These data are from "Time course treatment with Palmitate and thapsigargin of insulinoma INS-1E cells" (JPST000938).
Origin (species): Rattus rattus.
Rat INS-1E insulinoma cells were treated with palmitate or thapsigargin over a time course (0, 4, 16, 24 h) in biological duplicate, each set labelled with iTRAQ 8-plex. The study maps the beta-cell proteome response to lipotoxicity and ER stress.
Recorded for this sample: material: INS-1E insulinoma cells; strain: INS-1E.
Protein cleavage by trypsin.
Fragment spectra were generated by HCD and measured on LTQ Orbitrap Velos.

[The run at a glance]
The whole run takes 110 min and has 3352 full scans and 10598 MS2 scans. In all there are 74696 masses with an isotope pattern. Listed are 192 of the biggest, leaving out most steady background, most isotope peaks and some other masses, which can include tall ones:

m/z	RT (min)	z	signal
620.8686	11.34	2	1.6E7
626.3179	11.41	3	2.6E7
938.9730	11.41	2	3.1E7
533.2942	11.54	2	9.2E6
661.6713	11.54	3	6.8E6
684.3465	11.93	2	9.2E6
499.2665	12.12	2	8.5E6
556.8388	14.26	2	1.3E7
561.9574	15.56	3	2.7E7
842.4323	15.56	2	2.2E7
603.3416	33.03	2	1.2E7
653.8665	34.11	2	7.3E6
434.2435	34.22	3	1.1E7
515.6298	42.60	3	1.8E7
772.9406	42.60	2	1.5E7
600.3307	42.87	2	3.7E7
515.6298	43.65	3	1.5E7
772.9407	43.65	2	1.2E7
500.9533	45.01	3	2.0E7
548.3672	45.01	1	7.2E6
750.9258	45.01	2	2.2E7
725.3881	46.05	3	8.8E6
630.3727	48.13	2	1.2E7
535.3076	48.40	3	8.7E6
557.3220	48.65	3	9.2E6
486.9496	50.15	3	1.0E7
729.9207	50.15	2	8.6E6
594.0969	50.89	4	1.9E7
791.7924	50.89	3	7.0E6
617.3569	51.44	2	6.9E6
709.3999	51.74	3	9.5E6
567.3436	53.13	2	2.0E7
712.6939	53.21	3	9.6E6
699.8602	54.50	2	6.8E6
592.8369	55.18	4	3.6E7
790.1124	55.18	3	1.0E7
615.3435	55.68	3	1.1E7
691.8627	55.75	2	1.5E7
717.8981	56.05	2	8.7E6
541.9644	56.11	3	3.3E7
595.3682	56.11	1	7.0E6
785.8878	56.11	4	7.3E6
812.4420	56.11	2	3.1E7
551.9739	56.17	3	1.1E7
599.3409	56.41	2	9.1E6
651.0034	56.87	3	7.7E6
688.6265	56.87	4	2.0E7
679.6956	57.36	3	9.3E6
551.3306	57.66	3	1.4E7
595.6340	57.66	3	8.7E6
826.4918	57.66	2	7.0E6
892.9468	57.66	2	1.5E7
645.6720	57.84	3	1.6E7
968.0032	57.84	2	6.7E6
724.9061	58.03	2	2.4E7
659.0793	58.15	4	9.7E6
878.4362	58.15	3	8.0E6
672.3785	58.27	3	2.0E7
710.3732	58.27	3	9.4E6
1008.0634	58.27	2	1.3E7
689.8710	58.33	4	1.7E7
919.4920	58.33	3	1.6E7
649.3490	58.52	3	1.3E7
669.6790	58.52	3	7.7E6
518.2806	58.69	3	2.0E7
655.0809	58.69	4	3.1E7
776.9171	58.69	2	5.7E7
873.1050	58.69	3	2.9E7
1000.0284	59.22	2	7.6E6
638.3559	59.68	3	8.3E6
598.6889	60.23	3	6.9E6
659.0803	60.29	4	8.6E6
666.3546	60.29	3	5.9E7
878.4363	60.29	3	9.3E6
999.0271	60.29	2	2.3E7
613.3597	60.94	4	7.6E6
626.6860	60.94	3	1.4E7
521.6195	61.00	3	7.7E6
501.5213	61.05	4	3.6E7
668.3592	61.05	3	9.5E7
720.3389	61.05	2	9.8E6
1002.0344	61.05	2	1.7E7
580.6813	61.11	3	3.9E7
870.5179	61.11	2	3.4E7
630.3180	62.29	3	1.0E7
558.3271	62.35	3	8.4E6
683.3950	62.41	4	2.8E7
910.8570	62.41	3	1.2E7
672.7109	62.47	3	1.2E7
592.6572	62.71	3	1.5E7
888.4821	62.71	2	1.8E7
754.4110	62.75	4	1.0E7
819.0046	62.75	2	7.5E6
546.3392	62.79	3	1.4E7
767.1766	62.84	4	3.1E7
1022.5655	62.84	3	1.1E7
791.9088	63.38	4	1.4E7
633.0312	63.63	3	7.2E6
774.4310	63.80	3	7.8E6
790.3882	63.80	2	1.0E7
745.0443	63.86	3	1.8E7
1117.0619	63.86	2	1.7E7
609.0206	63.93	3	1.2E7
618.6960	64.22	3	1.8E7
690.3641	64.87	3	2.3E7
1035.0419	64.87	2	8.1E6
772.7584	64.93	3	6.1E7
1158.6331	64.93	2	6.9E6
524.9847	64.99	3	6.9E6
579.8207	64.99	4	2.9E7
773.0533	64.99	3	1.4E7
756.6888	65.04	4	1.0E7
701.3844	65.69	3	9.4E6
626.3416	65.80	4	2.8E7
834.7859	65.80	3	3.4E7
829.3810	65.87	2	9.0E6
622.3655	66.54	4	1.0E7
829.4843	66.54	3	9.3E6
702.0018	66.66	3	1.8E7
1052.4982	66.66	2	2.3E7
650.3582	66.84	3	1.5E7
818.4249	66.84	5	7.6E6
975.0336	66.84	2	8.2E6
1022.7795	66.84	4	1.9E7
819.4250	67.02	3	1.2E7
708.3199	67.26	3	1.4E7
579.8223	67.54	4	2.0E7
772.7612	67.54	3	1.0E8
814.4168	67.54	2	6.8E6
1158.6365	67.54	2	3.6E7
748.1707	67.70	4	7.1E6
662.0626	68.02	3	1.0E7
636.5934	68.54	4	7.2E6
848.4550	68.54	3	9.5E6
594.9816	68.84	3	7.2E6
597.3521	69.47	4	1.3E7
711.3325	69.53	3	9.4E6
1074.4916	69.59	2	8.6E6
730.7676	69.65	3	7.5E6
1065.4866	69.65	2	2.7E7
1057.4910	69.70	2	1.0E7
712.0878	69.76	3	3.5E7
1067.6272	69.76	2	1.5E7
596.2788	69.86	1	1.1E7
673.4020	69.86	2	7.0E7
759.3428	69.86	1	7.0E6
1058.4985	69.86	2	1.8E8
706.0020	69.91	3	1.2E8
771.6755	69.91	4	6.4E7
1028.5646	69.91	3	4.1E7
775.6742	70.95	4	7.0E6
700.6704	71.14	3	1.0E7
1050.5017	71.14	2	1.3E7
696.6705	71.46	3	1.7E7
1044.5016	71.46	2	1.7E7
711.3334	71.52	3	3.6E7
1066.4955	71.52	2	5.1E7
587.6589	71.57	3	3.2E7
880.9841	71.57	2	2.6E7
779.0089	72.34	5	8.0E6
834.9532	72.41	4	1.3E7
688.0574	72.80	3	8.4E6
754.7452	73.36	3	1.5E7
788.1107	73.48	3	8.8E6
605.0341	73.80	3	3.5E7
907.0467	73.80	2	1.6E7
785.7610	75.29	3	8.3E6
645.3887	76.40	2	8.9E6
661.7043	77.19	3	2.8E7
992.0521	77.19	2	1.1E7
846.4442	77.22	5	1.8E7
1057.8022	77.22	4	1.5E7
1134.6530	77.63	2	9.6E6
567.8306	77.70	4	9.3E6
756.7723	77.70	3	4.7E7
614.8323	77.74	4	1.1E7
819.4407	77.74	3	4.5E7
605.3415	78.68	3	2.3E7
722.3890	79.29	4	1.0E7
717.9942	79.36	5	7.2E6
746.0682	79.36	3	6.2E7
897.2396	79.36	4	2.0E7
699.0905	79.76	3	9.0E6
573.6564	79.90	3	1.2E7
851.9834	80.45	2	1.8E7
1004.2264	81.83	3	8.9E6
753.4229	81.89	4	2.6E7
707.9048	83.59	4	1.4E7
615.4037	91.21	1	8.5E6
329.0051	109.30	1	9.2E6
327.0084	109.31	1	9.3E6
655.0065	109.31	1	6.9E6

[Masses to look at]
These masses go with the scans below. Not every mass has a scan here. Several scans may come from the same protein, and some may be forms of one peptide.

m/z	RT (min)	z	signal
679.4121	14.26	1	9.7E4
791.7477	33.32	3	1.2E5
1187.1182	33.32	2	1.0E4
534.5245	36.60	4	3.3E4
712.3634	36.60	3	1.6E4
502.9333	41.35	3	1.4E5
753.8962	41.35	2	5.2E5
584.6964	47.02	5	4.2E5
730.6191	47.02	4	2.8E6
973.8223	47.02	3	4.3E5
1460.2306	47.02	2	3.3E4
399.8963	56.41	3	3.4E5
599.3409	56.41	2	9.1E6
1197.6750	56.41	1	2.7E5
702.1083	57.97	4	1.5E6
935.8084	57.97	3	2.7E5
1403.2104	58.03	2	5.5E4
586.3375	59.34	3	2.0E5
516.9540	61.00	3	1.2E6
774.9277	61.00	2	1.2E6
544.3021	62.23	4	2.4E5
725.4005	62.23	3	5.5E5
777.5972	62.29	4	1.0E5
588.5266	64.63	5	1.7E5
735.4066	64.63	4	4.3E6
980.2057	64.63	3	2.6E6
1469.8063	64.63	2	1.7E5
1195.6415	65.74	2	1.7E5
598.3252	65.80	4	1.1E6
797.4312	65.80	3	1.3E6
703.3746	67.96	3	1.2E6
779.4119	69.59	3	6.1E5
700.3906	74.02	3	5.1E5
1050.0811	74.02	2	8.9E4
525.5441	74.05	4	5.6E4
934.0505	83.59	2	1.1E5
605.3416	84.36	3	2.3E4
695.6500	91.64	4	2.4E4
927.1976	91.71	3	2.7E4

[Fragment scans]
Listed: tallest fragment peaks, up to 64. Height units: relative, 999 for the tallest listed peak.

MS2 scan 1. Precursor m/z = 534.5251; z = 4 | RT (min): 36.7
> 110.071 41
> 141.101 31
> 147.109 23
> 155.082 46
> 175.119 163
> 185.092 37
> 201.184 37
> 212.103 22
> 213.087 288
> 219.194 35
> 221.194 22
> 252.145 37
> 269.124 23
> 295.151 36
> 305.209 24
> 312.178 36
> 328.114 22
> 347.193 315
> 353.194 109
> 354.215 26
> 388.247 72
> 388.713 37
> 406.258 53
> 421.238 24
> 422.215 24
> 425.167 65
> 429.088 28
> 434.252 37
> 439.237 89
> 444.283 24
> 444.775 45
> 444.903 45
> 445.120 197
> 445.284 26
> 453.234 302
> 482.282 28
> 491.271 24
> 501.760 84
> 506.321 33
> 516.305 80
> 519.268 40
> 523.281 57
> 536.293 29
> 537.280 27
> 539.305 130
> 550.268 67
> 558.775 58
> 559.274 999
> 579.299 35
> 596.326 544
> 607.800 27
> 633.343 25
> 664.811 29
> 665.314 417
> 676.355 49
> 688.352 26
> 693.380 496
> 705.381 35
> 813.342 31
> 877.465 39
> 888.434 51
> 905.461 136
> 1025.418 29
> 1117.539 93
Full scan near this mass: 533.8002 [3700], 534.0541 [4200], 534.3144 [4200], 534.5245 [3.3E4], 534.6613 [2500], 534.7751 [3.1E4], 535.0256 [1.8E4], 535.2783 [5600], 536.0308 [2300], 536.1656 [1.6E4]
Interpretation: [iTRAQ8plex]-ERDAEPDPDLPGGGLHR
Assignment confidence: firm, 99%
Runners-up: n/a
Peak identities:
b7²⁺	559.274
y6	596.326
y7	693.380
b9²⁺	665.314
y7²⁺	347.193
b5²⁺	453.234
PD internal	213.087
y1	175.119
b5	905.461
y5	539.305
b3²⁺	353.194
b7	1117.539
b6²⁺	501.760
b7-H2O²⁺	550.268
PDPD internal	425.167
y11-NH3²⁺	558.775
a1	406.258
b5-NH3	888.434
y7-NH3	676.355
PG internal	155.082
imm H	110.071
PGGGLH internal	519.268
a5	877.465
PD-CO internal	185.092
b4²⁺	388.713
b1	434.252
y2	312.178
y2-NH3	295.151
b3	705.381
y6-NH3	579.299
y4	482.282
b8²⁺	607.800
b3-NH3	688.352
intact tag	305.209
PGGG internal	269.124
PGG internal	212.103
DPD internal	328.114

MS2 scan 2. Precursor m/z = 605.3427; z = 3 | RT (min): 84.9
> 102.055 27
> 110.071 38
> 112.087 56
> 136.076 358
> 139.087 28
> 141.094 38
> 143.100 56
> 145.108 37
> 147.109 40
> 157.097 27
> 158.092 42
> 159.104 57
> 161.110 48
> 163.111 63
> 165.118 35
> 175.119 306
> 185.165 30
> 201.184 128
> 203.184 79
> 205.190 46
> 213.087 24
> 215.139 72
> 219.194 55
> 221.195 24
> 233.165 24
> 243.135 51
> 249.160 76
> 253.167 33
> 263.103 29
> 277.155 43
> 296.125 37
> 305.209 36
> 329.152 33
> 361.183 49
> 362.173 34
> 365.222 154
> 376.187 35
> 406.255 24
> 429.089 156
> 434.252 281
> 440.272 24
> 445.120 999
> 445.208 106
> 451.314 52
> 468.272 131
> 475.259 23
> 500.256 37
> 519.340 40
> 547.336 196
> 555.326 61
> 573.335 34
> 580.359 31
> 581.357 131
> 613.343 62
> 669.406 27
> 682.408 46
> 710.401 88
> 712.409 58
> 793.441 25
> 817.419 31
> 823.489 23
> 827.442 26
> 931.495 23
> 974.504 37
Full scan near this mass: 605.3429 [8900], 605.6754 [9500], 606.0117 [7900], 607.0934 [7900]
Interpretation: [iTRAQ8plex]-ELYLFDVLRADR
Assignment confidence: good, 90%
Runners-up: n/a
Peak identities:
imm Y	136.076
y1	175.119
b1	434.252
b2	547.336
y6²⁺	365.222
b3	710.401
y5-NH3	613.343
y6-NH3	712.409
imm R-NH3	112.087
y3	361.183
a3	682.408
y1-NH3	158.092
a2	519.340
y8-NH3	974.504
y4-NH3	500.256
intact tag	305.209
LFD internal	376.187
FDV internal	362.173
imm E	102.055
y7-NH3	827.442
a1	406.255
b4	823.489
LFDV internal	475.259

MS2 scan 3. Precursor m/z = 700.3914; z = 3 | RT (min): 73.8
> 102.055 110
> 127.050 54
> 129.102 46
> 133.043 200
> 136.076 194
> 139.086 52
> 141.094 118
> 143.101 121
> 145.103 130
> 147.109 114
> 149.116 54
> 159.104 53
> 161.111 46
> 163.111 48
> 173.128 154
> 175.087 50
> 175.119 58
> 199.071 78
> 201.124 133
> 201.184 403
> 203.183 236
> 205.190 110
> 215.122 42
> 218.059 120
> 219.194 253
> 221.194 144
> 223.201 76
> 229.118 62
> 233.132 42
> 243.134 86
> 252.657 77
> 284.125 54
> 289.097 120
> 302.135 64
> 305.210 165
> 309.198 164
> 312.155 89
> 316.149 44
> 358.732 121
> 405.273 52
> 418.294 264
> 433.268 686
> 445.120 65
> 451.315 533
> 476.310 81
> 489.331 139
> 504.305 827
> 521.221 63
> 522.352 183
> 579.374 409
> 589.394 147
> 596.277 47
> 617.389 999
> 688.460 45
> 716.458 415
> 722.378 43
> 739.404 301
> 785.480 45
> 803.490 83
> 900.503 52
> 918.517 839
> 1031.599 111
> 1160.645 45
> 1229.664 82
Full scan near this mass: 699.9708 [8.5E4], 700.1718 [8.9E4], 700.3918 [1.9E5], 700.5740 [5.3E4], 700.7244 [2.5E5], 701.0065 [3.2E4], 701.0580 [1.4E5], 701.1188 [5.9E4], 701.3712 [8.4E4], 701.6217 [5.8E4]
Interpretation: [iTRAQ8plex]-QALVSDLESIC[Carbamidomethyl]GAK[iTRAQ8plex]
Assignment confidence: firm, 99%
Runners-up: n/a
Peak identities:
b3	617.389
b6	918.517
b2	504.305
b1	433.268
y1	451.315
b4	716.458
y3	579.374
y4	739.404
imm C(cam)	133.043
y2	522.352
intact tag	305.210
SI-CO internal	173.128
a3	589.394
SI internal	201.124
C[Carbamidomethyl]G internal	218.059
C[Carbamidomethyl]GA internal	289.097
b7	1031.599
imm E	102.055
LE internal	243.134
b5	803.490
b9-H2O	1229.664
a2	476.310
VSD internal	302.135
DL internal	229.118
VSD-H2O internal	284.125
b6-H2O	900.503
a1	405.273
b8	1160.645
a4	688.460
b5-H2O	785.480
SDL internal	316.149
y4-NH3	722.378

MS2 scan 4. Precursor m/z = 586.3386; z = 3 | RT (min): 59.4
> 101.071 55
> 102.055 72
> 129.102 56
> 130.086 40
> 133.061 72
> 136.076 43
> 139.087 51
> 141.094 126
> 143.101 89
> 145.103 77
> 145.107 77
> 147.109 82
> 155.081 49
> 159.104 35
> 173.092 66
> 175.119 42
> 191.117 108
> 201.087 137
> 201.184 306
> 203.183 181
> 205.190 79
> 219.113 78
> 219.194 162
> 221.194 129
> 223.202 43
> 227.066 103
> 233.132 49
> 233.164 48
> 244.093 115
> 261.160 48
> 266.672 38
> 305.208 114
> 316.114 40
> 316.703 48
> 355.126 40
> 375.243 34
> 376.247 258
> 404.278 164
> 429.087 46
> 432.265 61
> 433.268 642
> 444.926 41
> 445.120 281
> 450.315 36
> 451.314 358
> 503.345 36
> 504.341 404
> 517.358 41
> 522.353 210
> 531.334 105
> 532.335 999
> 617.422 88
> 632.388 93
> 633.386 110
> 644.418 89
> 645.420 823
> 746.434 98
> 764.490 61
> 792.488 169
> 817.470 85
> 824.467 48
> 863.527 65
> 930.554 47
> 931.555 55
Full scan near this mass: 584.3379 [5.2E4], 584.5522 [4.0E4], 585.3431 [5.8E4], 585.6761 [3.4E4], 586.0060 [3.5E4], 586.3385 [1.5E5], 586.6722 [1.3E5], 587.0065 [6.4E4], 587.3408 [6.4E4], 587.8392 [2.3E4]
Interpretation: [iTRAQ8plex]-AGVLFAEDQAK[iTRAQ8plex]
Assignment confidence: firm, 99%
Runners-up: n/a
Peak identities:
b3	532.335
b4	645.420
b2	433.268
a3	504.341
y1	451.314
b1	376.247
y2	522.353
b5	792.488
AE internal	201.087
DQ internal	244.093
intact tag	305.208
y3-NH3	633.386
FA-CO internal	191.117
a4	617.422
FA internal	219.113
imm E	102.055
AE-CO internal	173.092
b6	863.527
a5	764.490
imm Q	101.071
LF internal	261.160
LF-CO internal	233.164
AED internal	316.114

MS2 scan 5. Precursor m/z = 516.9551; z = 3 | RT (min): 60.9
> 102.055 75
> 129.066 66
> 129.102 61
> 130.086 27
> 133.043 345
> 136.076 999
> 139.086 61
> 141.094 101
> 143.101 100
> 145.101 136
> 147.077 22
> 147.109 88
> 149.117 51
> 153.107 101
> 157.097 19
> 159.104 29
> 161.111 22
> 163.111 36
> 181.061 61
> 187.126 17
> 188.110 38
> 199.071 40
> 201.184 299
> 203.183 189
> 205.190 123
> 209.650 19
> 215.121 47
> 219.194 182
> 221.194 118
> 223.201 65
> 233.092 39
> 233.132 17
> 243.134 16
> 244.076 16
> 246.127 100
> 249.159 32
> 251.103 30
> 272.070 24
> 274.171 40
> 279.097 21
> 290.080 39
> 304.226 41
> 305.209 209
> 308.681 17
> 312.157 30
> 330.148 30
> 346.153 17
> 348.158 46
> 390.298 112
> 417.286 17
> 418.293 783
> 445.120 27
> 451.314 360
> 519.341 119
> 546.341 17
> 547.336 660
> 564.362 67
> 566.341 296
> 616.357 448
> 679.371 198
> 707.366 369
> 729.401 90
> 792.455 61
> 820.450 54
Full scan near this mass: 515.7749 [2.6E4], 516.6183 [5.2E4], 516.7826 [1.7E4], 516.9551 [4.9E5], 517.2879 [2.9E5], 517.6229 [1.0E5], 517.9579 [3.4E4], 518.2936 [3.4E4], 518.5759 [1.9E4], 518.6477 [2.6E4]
Interpretation: [iTRAQ8plex]-LEC[Carbamidomethyl]LYDK[iTRAQ8plex]
Assignment confidence: firm, 99%
Runners-up: n/a
Peak identities:
imm Y	136.076
b1	418.293
b2	547.336
b3	707.366
y1	451.314
imm C(cam)	133.043
y2	566.341
intact tag	305.209
a3	679.371
a2	519.341
a1	390.298
y3	729.401
imm E	102.055
a4	792.455
b4	820.450
EC[Carbamidomethyl] internal	290.080
YD-CO internal	251.103
EC[Carbamidomethyl]-H2O internal	272.070
YD internal	279.097

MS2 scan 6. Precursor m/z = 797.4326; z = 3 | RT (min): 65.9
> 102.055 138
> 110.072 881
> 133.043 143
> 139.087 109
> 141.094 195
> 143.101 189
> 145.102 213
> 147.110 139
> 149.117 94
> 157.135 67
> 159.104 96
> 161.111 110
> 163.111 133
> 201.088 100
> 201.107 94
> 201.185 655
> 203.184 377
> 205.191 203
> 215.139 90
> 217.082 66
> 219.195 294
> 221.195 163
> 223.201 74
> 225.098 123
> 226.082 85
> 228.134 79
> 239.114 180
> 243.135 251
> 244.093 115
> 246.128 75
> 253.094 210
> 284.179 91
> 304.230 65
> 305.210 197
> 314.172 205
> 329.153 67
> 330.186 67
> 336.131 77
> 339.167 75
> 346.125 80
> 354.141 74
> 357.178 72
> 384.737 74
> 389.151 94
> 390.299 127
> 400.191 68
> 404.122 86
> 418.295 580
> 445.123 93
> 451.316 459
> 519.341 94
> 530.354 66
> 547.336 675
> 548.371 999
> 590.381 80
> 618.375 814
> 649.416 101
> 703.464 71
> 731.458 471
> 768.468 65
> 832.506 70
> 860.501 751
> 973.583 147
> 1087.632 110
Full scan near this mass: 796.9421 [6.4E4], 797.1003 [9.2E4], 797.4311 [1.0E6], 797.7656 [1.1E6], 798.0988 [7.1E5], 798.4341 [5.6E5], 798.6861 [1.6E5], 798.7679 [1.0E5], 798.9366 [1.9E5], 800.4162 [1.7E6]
Interpretation: [iTRAQ8plex]-LEALELNEC[Carbamidomethyl]IDHTPK[iTRAQ8plex]
Assignment confidence: firm, 99%
Runners-up: n/a
Peak identities:
y2	548.371
imm H	110.072
b3	618.375
b5	860.501
b2	547.336
b1	418.295
b4	731.458
y1	451.316
LE internal	243.135
DH internal	253.094
EAL internal	314.172
intact tag	305.210
HT internal	239.114
b6	973.583
imm C(cam)	133.043
imm E	102.055
a1	390.299
DH-CO internal	225.098
NE internal	244.093
b7	1087.632
y3	649.416
EA internal	201.088
C[Carbamidomethyl]ID internal	389.151
a2	519.341
LE-CO internal	215.139
NEC[Carbamidomethyl] internal	404.122
NE-H2O internal	226.082
a3	590.381
LN internal	228.134
DHT-H2O internal	336.131
ELN-H2O internal	339.167
y4-H2O²⁺	384.737
DHT internal	354.141
ELN internal	357.178
a4	703.464
a5	832.506
y2-H2O	530.354
y4-H2O	768.468

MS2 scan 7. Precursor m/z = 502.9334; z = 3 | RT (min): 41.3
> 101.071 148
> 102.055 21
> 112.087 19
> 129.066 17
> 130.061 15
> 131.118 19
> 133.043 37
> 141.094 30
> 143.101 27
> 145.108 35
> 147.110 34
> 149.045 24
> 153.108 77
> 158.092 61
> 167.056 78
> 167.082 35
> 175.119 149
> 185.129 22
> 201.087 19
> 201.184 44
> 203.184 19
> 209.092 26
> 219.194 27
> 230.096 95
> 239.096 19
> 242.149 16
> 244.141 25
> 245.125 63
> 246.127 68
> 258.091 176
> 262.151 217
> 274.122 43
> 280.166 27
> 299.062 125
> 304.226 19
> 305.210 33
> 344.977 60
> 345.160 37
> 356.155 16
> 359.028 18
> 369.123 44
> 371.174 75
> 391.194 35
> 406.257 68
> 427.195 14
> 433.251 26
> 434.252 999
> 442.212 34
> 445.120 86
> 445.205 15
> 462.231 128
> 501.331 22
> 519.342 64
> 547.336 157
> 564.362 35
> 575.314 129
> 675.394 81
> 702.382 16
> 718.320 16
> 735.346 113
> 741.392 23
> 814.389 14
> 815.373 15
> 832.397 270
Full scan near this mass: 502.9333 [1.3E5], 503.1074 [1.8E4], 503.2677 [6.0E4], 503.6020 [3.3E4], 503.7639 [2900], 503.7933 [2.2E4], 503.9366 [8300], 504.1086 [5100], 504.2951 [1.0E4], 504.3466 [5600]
Interpretation: [iTRAQ8plex]-EIQPC[Carbamidomethyl]LAESR
Assignment confidence: firm, 99%
Runners-up: n/a
Peak identities:
b1	434.252
y7	832.397
y2	262.151
PC[Carbamidomethyl] internal	258.091
b2	547.336
y1	175.119
imm Q	101.071
y5	575.314
y4	462.231
y6	735.346
PC[Carbamidomethyl]-CO internal	230.096
b3	675.394
PC[Carbamidomethyl]L internal	371.174
C[Carbamidomethyl]L-CO internal	246.127
a1	406.257
a2	519.342
y2-NH3	245.125
y1-NH3	158.092
C[Carbamidomethyl]L internal	274.122
C[Carbamidomethyl]LA internal	345.160
imm C(cam)	133.043
y3	391.194
PC[Carbamidomethyl]LA internal	442.212
intact tag	305.210
y2-H2O	244.141
LA internal	185.129
imm E	102.055
imm R-NH3	112.087
AE internal	201.087
y6-NH3	718.320
IQ internal	242.149
y7-NH3	815.373
y4-NH3	445.205
y7-H2O	814.389

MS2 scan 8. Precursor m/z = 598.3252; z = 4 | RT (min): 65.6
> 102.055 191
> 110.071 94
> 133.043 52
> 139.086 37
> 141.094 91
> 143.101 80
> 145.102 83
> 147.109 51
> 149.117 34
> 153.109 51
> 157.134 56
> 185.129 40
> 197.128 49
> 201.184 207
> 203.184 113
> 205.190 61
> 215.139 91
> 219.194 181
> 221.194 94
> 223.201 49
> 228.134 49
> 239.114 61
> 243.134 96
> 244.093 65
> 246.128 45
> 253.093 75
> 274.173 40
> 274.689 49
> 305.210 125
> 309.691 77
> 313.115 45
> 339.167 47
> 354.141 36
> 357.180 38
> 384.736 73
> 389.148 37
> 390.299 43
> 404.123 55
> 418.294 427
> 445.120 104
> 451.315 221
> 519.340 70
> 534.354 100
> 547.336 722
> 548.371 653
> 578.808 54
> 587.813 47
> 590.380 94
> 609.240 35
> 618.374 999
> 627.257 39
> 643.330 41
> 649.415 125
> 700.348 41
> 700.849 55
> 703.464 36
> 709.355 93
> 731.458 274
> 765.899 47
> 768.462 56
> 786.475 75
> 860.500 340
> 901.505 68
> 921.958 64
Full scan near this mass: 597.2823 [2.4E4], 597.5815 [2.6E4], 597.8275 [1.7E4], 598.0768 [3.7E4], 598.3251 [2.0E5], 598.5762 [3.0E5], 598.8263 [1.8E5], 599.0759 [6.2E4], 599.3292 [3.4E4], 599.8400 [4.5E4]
Same neutral mass as scan 6, in a different charge state and at about the same time. The peaks in common include that scan's b1, b2, b3, b4, b5, y1, y2 and y3.
Interpretation: [iTRAQ8plex]-LEALELNEC[Carbamidomethyl]IDHTPK[iTRAQ8plex]
Assignment confidence: firm, 99%
Runners-up: n/a
Peak identities:
b3	618.374
b2	547.336
y2	548.371
b1	418.294
b5	860.500
b4	731.458
y1	451.315
imm E	102.055
intact tag	305.210
y3	649.415
LE internal	243.134
imm H	110.071
a3	590.380
y9²⁺	709.355
LE-CO internal	215.139
y4	786.475
DH internal	253.093
y4-H2O²⁺	384.736
a2	519.340
y5	901.505
NE internal	244.093
b13²⁺	921.958
HT internal	239.114
AL-CO internal	157.134
y4-H2O	768.462
NEC[Carbamidomethyl] internal	404.123
y9-NH3²⁺	700.849
y7-H2O²⁺	578.808
imm C(cam)	133.043
y2²⁺	274.689
LN internal	228.134
ELN-H2O internal	339.167
y10²⁺	765.899
y7²⁺	587.813
a1	390.299
y9-H2O²⁺	700.348
y8-H2O²⁺	643.330
AL internal	185.129
ELN internal	357.180
C[Carbamidomethyl]ID internal	389.148
a4	703.464
DHT internal	354.141

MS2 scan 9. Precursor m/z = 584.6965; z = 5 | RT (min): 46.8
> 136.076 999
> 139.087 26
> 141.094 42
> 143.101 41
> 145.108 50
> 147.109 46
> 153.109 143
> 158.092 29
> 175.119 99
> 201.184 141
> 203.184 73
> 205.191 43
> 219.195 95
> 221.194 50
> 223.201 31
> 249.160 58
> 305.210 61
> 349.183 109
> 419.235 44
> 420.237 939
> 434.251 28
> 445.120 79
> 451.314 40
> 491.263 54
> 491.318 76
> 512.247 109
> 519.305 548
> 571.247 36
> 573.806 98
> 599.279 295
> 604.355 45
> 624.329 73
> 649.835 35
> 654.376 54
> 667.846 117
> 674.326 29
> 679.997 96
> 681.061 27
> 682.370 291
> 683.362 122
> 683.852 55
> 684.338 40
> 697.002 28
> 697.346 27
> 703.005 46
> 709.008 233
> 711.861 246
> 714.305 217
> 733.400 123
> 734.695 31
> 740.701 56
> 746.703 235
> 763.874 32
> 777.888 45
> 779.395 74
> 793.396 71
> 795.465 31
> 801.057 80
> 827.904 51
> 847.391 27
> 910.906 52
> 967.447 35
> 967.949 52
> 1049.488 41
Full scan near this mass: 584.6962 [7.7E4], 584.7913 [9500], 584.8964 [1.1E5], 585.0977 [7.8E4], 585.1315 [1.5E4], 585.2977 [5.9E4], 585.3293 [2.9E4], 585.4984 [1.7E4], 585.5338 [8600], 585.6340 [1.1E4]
Interpretation: [iTRAQ8plex]-DVYLSPRDDGYSTK[iTRAQ8plex]DSYSSR
Assignment confidence: firm, 99%
Runners-up: n/a
Peak identities:
imm Y	136.076
b1	420.237
b2	519.305
y5	599.279
b3	682.370
b10²⁺	711.861
y17³⁺	746.703
y16³⁺	709.008
y6	714.305
b3 M+1	683.362
y9²⁺	667.846
y4	512.247
y3	349.183
y1	175.119
y7²⁺	573.806
y15³⁺	679.997
y18³⁺	801.057
a2	491.318
y8²⁺	624.329
b11²⁺	793.396
intact tag	305.210
a3	654.376
b12-H2O²⁺	827.904
y11²⁺	777.888
y1-NH3	158.092

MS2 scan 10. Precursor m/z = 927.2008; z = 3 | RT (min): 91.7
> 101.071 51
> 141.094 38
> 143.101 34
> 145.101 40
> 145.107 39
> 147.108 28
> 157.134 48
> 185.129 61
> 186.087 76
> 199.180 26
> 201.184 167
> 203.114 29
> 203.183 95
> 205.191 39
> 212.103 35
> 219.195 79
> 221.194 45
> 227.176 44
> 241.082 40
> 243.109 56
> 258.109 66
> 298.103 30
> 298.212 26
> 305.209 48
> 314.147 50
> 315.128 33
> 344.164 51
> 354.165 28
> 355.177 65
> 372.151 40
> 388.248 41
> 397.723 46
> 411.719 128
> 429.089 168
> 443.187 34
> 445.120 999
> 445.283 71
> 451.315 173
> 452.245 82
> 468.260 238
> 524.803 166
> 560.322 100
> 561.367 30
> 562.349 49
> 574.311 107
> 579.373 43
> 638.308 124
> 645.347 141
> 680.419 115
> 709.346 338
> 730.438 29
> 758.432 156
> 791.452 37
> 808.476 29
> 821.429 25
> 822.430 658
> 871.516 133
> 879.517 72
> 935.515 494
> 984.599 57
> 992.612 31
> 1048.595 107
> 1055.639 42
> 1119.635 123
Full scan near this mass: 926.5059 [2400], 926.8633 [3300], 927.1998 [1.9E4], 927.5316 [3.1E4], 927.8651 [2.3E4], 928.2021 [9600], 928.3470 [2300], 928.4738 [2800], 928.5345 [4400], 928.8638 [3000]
Interpretation: [iTRAQ8plex]-M[Oxidation]ADAIILAIAGGQELLAQTQK[iTRAQ8plex]
Assignment confidence: firm, 99%
Runners-up: n/a
Peak identities:
b5	822.430
b6	935.515
b4	709.346
y1	451.315
b5-CH4SO	758.432
b4-CH4SO	645.347
b6-CH4SO	871.516
b3	638.308
b8	1119.635
y3	680.419
b7	1048.595
b3-CH4SO	574.311
b1	452.245
AGG internal	186.087
y5	879.517
ADA internal	258.109
b7-CH4SO	984.599
GGQ internal	243.109
imm Q	101.071
AGGQ internal	314.147
y2-NH3	562.349
intact tag	305.209
y2	579.373
b8-CH4SO	1055.639
GGQE internal	372.151
y4-NH3	791.452
GQE internal	315.128
y2-H2O	561.367
y4	808.476
AII internal	298.212

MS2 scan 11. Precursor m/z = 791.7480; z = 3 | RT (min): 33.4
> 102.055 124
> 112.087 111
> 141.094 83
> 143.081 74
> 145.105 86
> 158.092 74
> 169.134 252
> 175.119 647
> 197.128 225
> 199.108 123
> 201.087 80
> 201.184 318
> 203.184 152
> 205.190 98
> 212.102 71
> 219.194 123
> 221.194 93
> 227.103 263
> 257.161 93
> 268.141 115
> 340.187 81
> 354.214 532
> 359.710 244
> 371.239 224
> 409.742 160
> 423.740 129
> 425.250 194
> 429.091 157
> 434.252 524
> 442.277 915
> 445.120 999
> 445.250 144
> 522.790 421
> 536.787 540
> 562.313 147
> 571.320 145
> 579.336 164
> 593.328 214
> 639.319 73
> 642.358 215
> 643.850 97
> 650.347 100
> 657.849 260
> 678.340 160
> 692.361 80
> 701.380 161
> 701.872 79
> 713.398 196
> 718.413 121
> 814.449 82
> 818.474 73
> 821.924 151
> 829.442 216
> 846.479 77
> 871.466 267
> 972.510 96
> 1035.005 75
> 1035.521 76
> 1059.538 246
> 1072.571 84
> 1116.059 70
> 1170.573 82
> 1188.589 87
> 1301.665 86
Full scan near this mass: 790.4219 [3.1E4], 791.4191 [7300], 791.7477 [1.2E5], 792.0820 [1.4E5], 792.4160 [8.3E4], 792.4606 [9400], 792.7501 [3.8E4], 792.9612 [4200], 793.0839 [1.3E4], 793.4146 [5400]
Interpretation: [iTRAQ8plex]-EQRQPELESTGTAAEAPVR
Assignment confidence: firm, 99%
Runners-up: n/a
Peak identities:
y4	442.277
y1	175.119
b6²⁺	536.787
y3-NH3	354.214
b1	434.252
y9	871.466
PE internal	227.103
b8²⁺	657.849
PV-CO internal	169.134
y11	1059.538
b3²⁺	359.710
PV internal	197.128
y3	371.239
b4-NH3	829.442
y6	642.358
b7²⁺	593.328
y7	713.398
y4-NH3	425.250
b9²⁺	701.380
b12-H2O²⁺	821.924
b2	562.313
y5	571.320
b4²⁺	423.740
imm E	102.055
PE-CO internal	199.108
b3	718.413
imm R-NH3	112.087
y10	972.510
y2-NH3	257.161
y12	1188.589
y13	1301.665
b6	1072.571
y8	814.449
y12-H2O	1170.573
PEL internal	340.187
AE internal	201.087
b9-H2O²⁺	692.361
b9²⁺ M+1	701.872
b4	846.479
AA internal	143.081
y1-NH3	158.092
a4	818.474

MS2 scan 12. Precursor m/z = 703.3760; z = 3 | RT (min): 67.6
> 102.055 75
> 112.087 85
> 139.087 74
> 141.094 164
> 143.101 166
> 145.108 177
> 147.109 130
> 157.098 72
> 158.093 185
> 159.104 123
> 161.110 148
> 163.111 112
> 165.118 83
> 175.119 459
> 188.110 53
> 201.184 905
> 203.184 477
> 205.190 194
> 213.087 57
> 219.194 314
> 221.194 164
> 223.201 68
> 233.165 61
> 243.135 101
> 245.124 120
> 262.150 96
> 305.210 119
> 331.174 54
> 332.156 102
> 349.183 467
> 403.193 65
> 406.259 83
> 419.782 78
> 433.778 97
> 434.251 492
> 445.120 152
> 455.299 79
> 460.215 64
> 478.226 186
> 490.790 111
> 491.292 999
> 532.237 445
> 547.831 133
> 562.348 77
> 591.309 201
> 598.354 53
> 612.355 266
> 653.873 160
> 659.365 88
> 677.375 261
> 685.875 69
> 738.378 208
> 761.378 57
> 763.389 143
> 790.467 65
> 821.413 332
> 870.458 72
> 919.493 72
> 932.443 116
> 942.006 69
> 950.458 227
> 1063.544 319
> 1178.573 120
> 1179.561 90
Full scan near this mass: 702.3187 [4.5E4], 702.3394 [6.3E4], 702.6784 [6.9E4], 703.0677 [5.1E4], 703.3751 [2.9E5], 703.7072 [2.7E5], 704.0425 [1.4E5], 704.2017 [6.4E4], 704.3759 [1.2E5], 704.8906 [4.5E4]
Interpretation: [iTRAQ8plex]-EK[iTRAQ8plex]DIEM[Oxidation]FLESSR
Assignment confidence: firm, 99%
Runners-up: n/a
Peak identities:
b3²⁺	491.292
b1	434.251
y3	349.183
y1	175.119
y7-CH4SO	821.413
y9-CH4SO	1063.544
b5²⁺	612.355
y8-CH4SO	950.458
y6	738.378
y5	591.309
y4	478.226
y1-NH3	158.093
b4²⁺	547.831
y2-NH3	245.124
y10-CH4SO	1178.573
intact tag	305.210
y3-NH3	332.156
b2²⁺	433.778
y2	262.150
y10-CH4SO M+1	1179.561
imm R-NH3	112.087
a1	406.259
imm E	102.055
b6²⁺	685.875
K[iTRAQ8plex]DIE internal	790.467
y4-H2O	460.215
y3-H2O	331.174

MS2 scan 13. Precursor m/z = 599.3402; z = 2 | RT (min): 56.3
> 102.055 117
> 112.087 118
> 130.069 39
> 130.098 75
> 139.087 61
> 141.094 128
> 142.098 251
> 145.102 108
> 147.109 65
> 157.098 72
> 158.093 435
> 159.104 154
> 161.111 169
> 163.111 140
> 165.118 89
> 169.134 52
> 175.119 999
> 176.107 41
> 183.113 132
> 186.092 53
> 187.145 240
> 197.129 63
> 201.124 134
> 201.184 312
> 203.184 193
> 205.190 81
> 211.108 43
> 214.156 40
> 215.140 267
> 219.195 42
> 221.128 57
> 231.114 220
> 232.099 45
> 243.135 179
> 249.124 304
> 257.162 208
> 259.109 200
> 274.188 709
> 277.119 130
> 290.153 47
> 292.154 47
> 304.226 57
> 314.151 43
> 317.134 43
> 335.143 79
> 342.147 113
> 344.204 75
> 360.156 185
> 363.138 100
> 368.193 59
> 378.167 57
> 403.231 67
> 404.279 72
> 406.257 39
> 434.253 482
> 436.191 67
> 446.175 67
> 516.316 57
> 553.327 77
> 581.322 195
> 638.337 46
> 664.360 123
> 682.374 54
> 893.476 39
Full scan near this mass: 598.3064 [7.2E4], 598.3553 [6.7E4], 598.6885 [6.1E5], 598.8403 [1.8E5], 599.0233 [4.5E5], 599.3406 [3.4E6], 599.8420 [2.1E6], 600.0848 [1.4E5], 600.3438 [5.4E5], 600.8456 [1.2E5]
Interpretation: [iTRAQ8plex]-EFTLEVR
Assignment confidence: firm, 99%
Runners-up: n/a
Peak identities:
y1	175.119
y2	274.188
b1	434.253
y1-NH3	158.093
y2-NH3	257.162
b2	581.322
b3-H2O	664.360
imm R-NH3	112.087
imm E	102.055
a2	553.327
y3	403.231
y4	516.316
b3	682.374
a1	406.257

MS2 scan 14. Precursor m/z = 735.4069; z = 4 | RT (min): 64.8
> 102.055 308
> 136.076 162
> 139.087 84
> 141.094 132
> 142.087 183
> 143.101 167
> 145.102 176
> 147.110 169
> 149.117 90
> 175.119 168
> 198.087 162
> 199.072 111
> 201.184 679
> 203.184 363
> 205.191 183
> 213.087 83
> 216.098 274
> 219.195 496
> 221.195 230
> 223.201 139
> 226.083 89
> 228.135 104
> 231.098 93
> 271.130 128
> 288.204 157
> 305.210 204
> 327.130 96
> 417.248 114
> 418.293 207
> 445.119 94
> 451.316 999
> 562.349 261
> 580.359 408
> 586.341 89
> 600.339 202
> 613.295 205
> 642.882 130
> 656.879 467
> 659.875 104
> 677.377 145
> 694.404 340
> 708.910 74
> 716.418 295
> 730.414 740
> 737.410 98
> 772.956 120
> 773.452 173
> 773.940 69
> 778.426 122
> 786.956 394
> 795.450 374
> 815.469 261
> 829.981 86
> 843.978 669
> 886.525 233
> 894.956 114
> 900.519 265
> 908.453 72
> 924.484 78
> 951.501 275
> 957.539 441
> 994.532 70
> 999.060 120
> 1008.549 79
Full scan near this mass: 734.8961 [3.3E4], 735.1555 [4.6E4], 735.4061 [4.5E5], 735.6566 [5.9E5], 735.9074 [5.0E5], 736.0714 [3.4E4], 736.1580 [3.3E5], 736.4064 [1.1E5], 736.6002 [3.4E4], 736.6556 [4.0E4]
Interpretation: [Acetyl]-VEADRPGK[iTRAQ8plex]LFIGGLNTETNEK[iTRAQ8plex]
Assignment confidence: firm, 99%
Runners-up: n/a
Peak identities:
y1	451.316
b10²⁺	730.414
b13²⁺	843.978
b9²⁺	656.879
b15²⁺	957.539
y2	580.359
b11²⁺	786.956
y4	795.450
y3	694.404
imm E	102.055
NT internal	216.098
b14²⁺	900.519
y2-H2O	562.349
b12²⁺	815.469
b5	613.295
intact tag	305.210
b8²⁺	600.339
b1	142.087
NT-H2O internal	198.087
y3-NH3	677.377
b2	271.130
y4-NH3	778.426
b16-H2O²⁺	999.060
LN internal	228.135
TE internal	231.098
TE-H2O internal	213.087
y5	924.484

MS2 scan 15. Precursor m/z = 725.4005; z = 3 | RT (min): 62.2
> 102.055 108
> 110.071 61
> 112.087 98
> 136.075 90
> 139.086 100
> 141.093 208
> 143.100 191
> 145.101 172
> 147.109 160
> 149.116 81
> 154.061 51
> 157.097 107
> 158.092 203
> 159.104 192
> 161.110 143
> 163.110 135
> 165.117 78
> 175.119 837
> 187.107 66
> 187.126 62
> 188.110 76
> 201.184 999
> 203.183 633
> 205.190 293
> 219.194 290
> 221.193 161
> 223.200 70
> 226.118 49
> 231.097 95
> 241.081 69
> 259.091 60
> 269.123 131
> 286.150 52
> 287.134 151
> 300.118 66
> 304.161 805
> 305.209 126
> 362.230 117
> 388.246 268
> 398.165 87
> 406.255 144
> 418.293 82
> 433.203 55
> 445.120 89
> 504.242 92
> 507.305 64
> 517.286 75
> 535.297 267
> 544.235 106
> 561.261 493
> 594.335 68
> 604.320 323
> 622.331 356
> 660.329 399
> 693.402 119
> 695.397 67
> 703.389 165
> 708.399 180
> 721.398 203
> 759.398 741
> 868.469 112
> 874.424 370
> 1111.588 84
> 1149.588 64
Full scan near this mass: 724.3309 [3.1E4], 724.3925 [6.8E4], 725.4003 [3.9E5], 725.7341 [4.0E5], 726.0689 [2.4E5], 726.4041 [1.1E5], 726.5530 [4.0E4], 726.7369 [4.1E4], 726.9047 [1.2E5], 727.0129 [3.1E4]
Interpretation: [iTRAQ8plex]-TESVFK[iTRAQ8plex]DVVGAEER
Assignment confidence: firm, 99%
Runners-up: n/a
Peak identities:
y1	175.119
y2	304.161
y7	759.398
y5	561.261
y6	660.329
y8	874.424
b3	622.331
b3-H2O	604.320
b2	535.297
y1-NH3	158.092
b4	721.398
b7²⁺	708.399
b4-H2O	703.389
y2-NH3	287.134
b1	406.255
intact tag	305.209
a4	693.402
b5	868.469
imm E	102.055
VG internal	157.097
y5-NH3	544.235
imm R-NH3	112.087
EE-CO internal	231.097
y4	504.242
b2-H2O	517.286
EE-H2O internal	241.081
a3	594.335
FK[iTRAQ8plex]D internal	695.397
SV internal	187.107
a2	507.305
EE internal	259.091
y3	433.203
y2-H2O	286.150

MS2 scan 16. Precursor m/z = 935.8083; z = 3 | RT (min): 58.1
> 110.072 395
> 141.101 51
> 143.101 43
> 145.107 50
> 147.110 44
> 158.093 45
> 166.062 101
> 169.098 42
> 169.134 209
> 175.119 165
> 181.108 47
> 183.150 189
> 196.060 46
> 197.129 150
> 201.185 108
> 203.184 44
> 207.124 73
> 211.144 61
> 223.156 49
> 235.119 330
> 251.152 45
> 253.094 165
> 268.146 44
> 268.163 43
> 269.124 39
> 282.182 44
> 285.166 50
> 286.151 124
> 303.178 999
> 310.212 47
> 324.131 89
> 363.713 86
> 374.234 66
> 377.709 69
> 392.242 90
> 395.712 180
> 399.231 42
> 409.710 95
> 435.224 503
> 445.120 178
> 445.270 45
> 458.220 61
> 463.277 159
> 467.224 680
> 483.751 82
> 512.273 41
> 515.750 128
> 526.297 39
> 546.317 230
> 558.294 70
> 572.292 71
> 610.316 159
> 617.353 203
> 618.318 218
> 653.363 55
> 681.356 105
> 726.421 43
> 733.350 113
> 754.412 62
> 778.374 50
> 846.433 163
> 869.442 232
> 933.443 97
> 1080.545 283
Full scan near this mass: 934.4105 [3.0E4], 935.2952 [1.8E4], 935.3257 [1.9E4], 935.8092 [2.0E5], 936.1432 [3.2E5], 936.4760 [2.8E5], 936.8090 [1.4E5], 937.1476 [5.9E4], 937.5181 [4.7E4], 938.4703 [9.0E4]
Interpretation: [iTRAQ8plex]-SAM[Oxidation]AHDPIAPVLSDPHLDTVDQR
Assignment confidence: firm, 99%
Runners-up: n/a
Peak identities:
y2	303.178
b6²⁺	467.224
imm H	110.072
PH internal	235.119
y9	1080.545
b6-CH4SO	869.442
b3-CH4SO	546.317
y5	618.318
PV-CO internal	169.134
b4-CH4SO	617.353
PI-CO internal	183.150
y1	175.119
HD internal	253.094
y7	846.433
b3	610.316
b2	463.277
PV internal	197.129
b7²⁺	515.750
y2-NH3	286.151
y6	733.350
b4	681.356
b6	933.443
b5²⁺	409.710
b1	392.242
AHD internal	324.131
PH-CO internal	207.124
b8²⁺	572.292
b5-CH4SO	754.412
PI internal	211.144
b6-H2O²⁺	458.220
a4	653.363
AP-CO internal	141.101
y2-H2O	285.166
HL-CO internal	223.156
PVL internal	310.212
HL internal	251.152
b2-H2O	445.270
y1-NH3	158.093
PIA internal	282.182
APV internal	268.163
AP internal	169.098
PVLSD internal	512.273

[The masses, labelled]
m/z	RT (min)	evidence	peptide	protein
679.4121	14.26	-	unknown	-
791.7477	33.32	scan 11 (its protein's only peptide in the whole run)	[iTRAQ8plex]-EQRQPELESTGTAAEAPVR	Ddx51 (rests on one peptide)
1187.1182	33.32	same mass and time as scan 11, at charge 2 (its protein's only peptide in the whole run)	[iTRAQ8plex]-EQRQPELESTGTAAEAPVR	Ddx51 (rests on one peptide)
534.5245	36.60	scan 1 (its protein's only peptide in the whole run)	[iTRAQ8plex]-ERDAEPDPDLPGGGLHR	Zfp593 (rests on one peptide)
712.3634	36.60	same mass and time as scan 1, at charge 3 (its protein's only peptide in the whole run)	[iTRAQ8plex]-ERDAEPDPDLPGGGLHR	Zfp593 (rests on one peptide)
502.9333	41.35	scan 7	[iTRAQ8plex]-EIQPC[Carbamidomethyl]LAESR	Rnf40
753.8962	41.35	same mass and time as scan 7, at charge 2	[iTRAQ8plex]-EIQPC[Carbamidomethyl]LAESR	Rnf40
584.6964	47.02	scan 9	[iTRAQ8plex]-DVYLSPRDDGYSTK[iTRAQ8plex]DSYSSR	Rbmx (or a close relative)
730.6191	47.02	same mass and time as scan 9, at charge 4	[iTRAQ8plex]-DVYLSPRDDGYSTK[iTRAQ8plex]DSYSSR	Rbmx (or a close relative)
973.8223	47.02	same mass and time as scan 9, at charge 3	[iTRAQ8plex]-DVYLSPRDDGYSTK[iTRAQ8plex]DSYSSR	Rbmx (or a close relative)
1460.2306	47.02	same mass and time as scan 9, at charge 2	[iTRAQ8plex]-DVYLSPRDDGYSTK[iTRAQ8plex]DSYSSR	Rbmx (or a close relative)
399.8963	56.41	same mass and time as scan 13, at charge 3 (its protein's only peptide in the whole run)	[iTRAQ8plex]-EFTLEVR	Mrps26 (rests on one peptide)
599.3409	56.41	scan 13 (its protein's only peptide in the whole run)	[iTRAQ8plex]-EFTLEVR	Mrps26 (rests on one peptide)
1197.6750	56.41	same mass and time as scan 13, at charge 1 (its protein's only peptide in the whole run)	[iTRAQ8plex]-EFTLEVR	Mrps26 (rests on one peptide)
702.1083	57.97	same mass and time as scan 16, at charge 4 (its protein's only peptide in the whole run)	[iTRAQ8plex]-SAM[Oxidation]AHDPIAPVLSDPHLDTVDQR	Fam20b (rests on one peptide)
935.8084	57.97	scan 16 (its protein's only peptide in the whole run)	[iTRAQ8plex]-SAM[Oxidation]AHDPIAPVLSDPHLDTVDQR	Fam20b (rests on one peptide)
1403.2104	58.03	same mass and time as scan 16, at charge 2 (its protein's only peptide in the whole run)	[iTRAQ8plex]-SAM[Oxidation]AHDPIAPVLSDPHLDTVDQR	Fam20b (rests on one peptide)
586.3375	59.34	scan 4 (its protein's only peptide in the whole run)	[iTRAQ8plex]-AGVLFAEDQAK[iTRAQ8plex]	Pop1 (rests on one peptide)
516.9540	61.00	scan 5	[iTRAQ8plex]-LEC[Carbamidomethyl]LYDK[iTRAQ8plex]	Sec31a
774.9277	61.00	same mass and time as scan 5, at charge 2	[iTRAQ8plex]-LEC[Carbamidomethyl]LYDK[iTRAQ8plex]	Sec31a
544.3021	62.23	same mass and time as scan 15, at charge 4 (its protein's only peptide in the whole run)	[iTRAQ8plex]-TESVFK[iTRAQ8plex]DVVGAEER	Ndufv3 (rests on one peptide)
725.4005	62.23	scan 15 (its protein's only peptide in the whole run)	[iTRAQ8plex]-TESVFK[iTRAQ8plex]DVVGAEER	Ndufv3 (rests on one peptide)
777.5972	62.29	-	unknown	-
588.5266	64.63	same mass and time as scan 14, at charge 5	[Acetyl]-VEADRPGK[iTRAQ8plex]LFIGGLNTETNEK[iTRAQ8plex]	Rbmx (or a close relative)
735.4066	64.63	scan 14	[Acetyl]-VEADRPGK[iTRAQ8plex]LFIGGLNTETNEK[iTRAQ8plex]	Rbmx (or a close relative)
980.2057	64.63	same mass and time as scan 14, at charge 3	[Acetyl]-VEADRPGK[iTRAQ8plex]LFIGGLNTETNEK[iTRAQ8plex]	Rbmx (or a close relative)
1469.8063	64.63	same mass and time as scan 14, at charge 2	[Acetyl]-VEADRPGK[iTRAQ8plex]LFIGGLNTETNEK[iTRAQ8plex]	Rbmx (or a close relative)
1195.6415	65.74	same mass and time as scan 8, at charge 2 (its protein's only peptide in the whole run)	[iTRAQ8plex]-LEALELNEC[Carbamidomethyl]IDHTPK[iTRAQ8plex]	Gsto1 (rests on one peptide)
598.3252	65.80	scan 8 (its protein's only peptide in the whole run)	[iTRAQ8plex]-LEALELNEC[Carbamidomethyl]IDHTPK[iTRAQ8plex]	Gsto1 (rests on one peptide)
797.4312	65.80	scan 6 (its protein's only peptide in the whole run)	[iTRAQ8plex]-LEALELNEC[Carbamidomethyl]IDHTPK[iTRAQ8plex]	Gsto1 (rests on one peptide)
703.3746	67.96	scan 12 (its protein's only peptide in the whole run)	[iTRAQ8plex]-EK[iTRAQ8plex]DIEM[Oxidation]FLESSR	Strip1 (rests on one peptide)
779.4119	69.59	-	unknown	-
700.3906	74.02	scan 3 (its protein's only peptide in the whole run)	[iTRAQ8plex]-QALVSDLESIC[Carbamidomethyl]GAK[iTRAQ8plex]	Trim3 (rests on one peptide)
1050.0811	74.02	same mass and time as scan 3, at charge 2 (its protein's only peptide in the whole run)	[iTRAQ8plex]-QALVSDLESIC[Carbamidomethyl]GAK[iTRAQ8plex]	Trim3 (rests on one peptide)
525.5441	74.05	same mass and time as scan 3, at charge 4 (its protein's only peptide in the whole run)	[iTRAQ8plex]-QALVSDLESIC[Carbamidomethyl]GAK[iTRAQ8plex]	Trim3 (rests on one peptide)
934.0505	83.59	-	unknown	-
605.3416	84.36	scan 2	[iTRAQ8plex]-ELYLFDVLRADR	Asns
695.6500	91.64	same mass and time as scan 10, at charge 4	[iTRAQ8plex]-M[Oxidation]ADAIILAIAGGQELLAQTQK[iTRAQ8plex]	Sec31a
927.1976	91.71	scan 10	[iTRAQ8plex]-M[Oxidation]ADAIILAIAGGQELLAQTQK[iTRAQ8plex]	Sec31a

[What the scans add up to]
- Scans 5 and 10: 2 peptides of Protein transport protein Sec31A (Sec31a, Q9Z2Q1, Rattus norvegicus). These scans cover residues 595-615 and 1179-1185 of its 1249 residues.
- Scans 9 and 14: 2 peptides of RNA-binding motif protein, X chromosome (Rbmx, Q4V898, Rattus norvegicus). These scans cover residues 2-22 and 204-223 of its 390 residues. Each could also come from a close relative.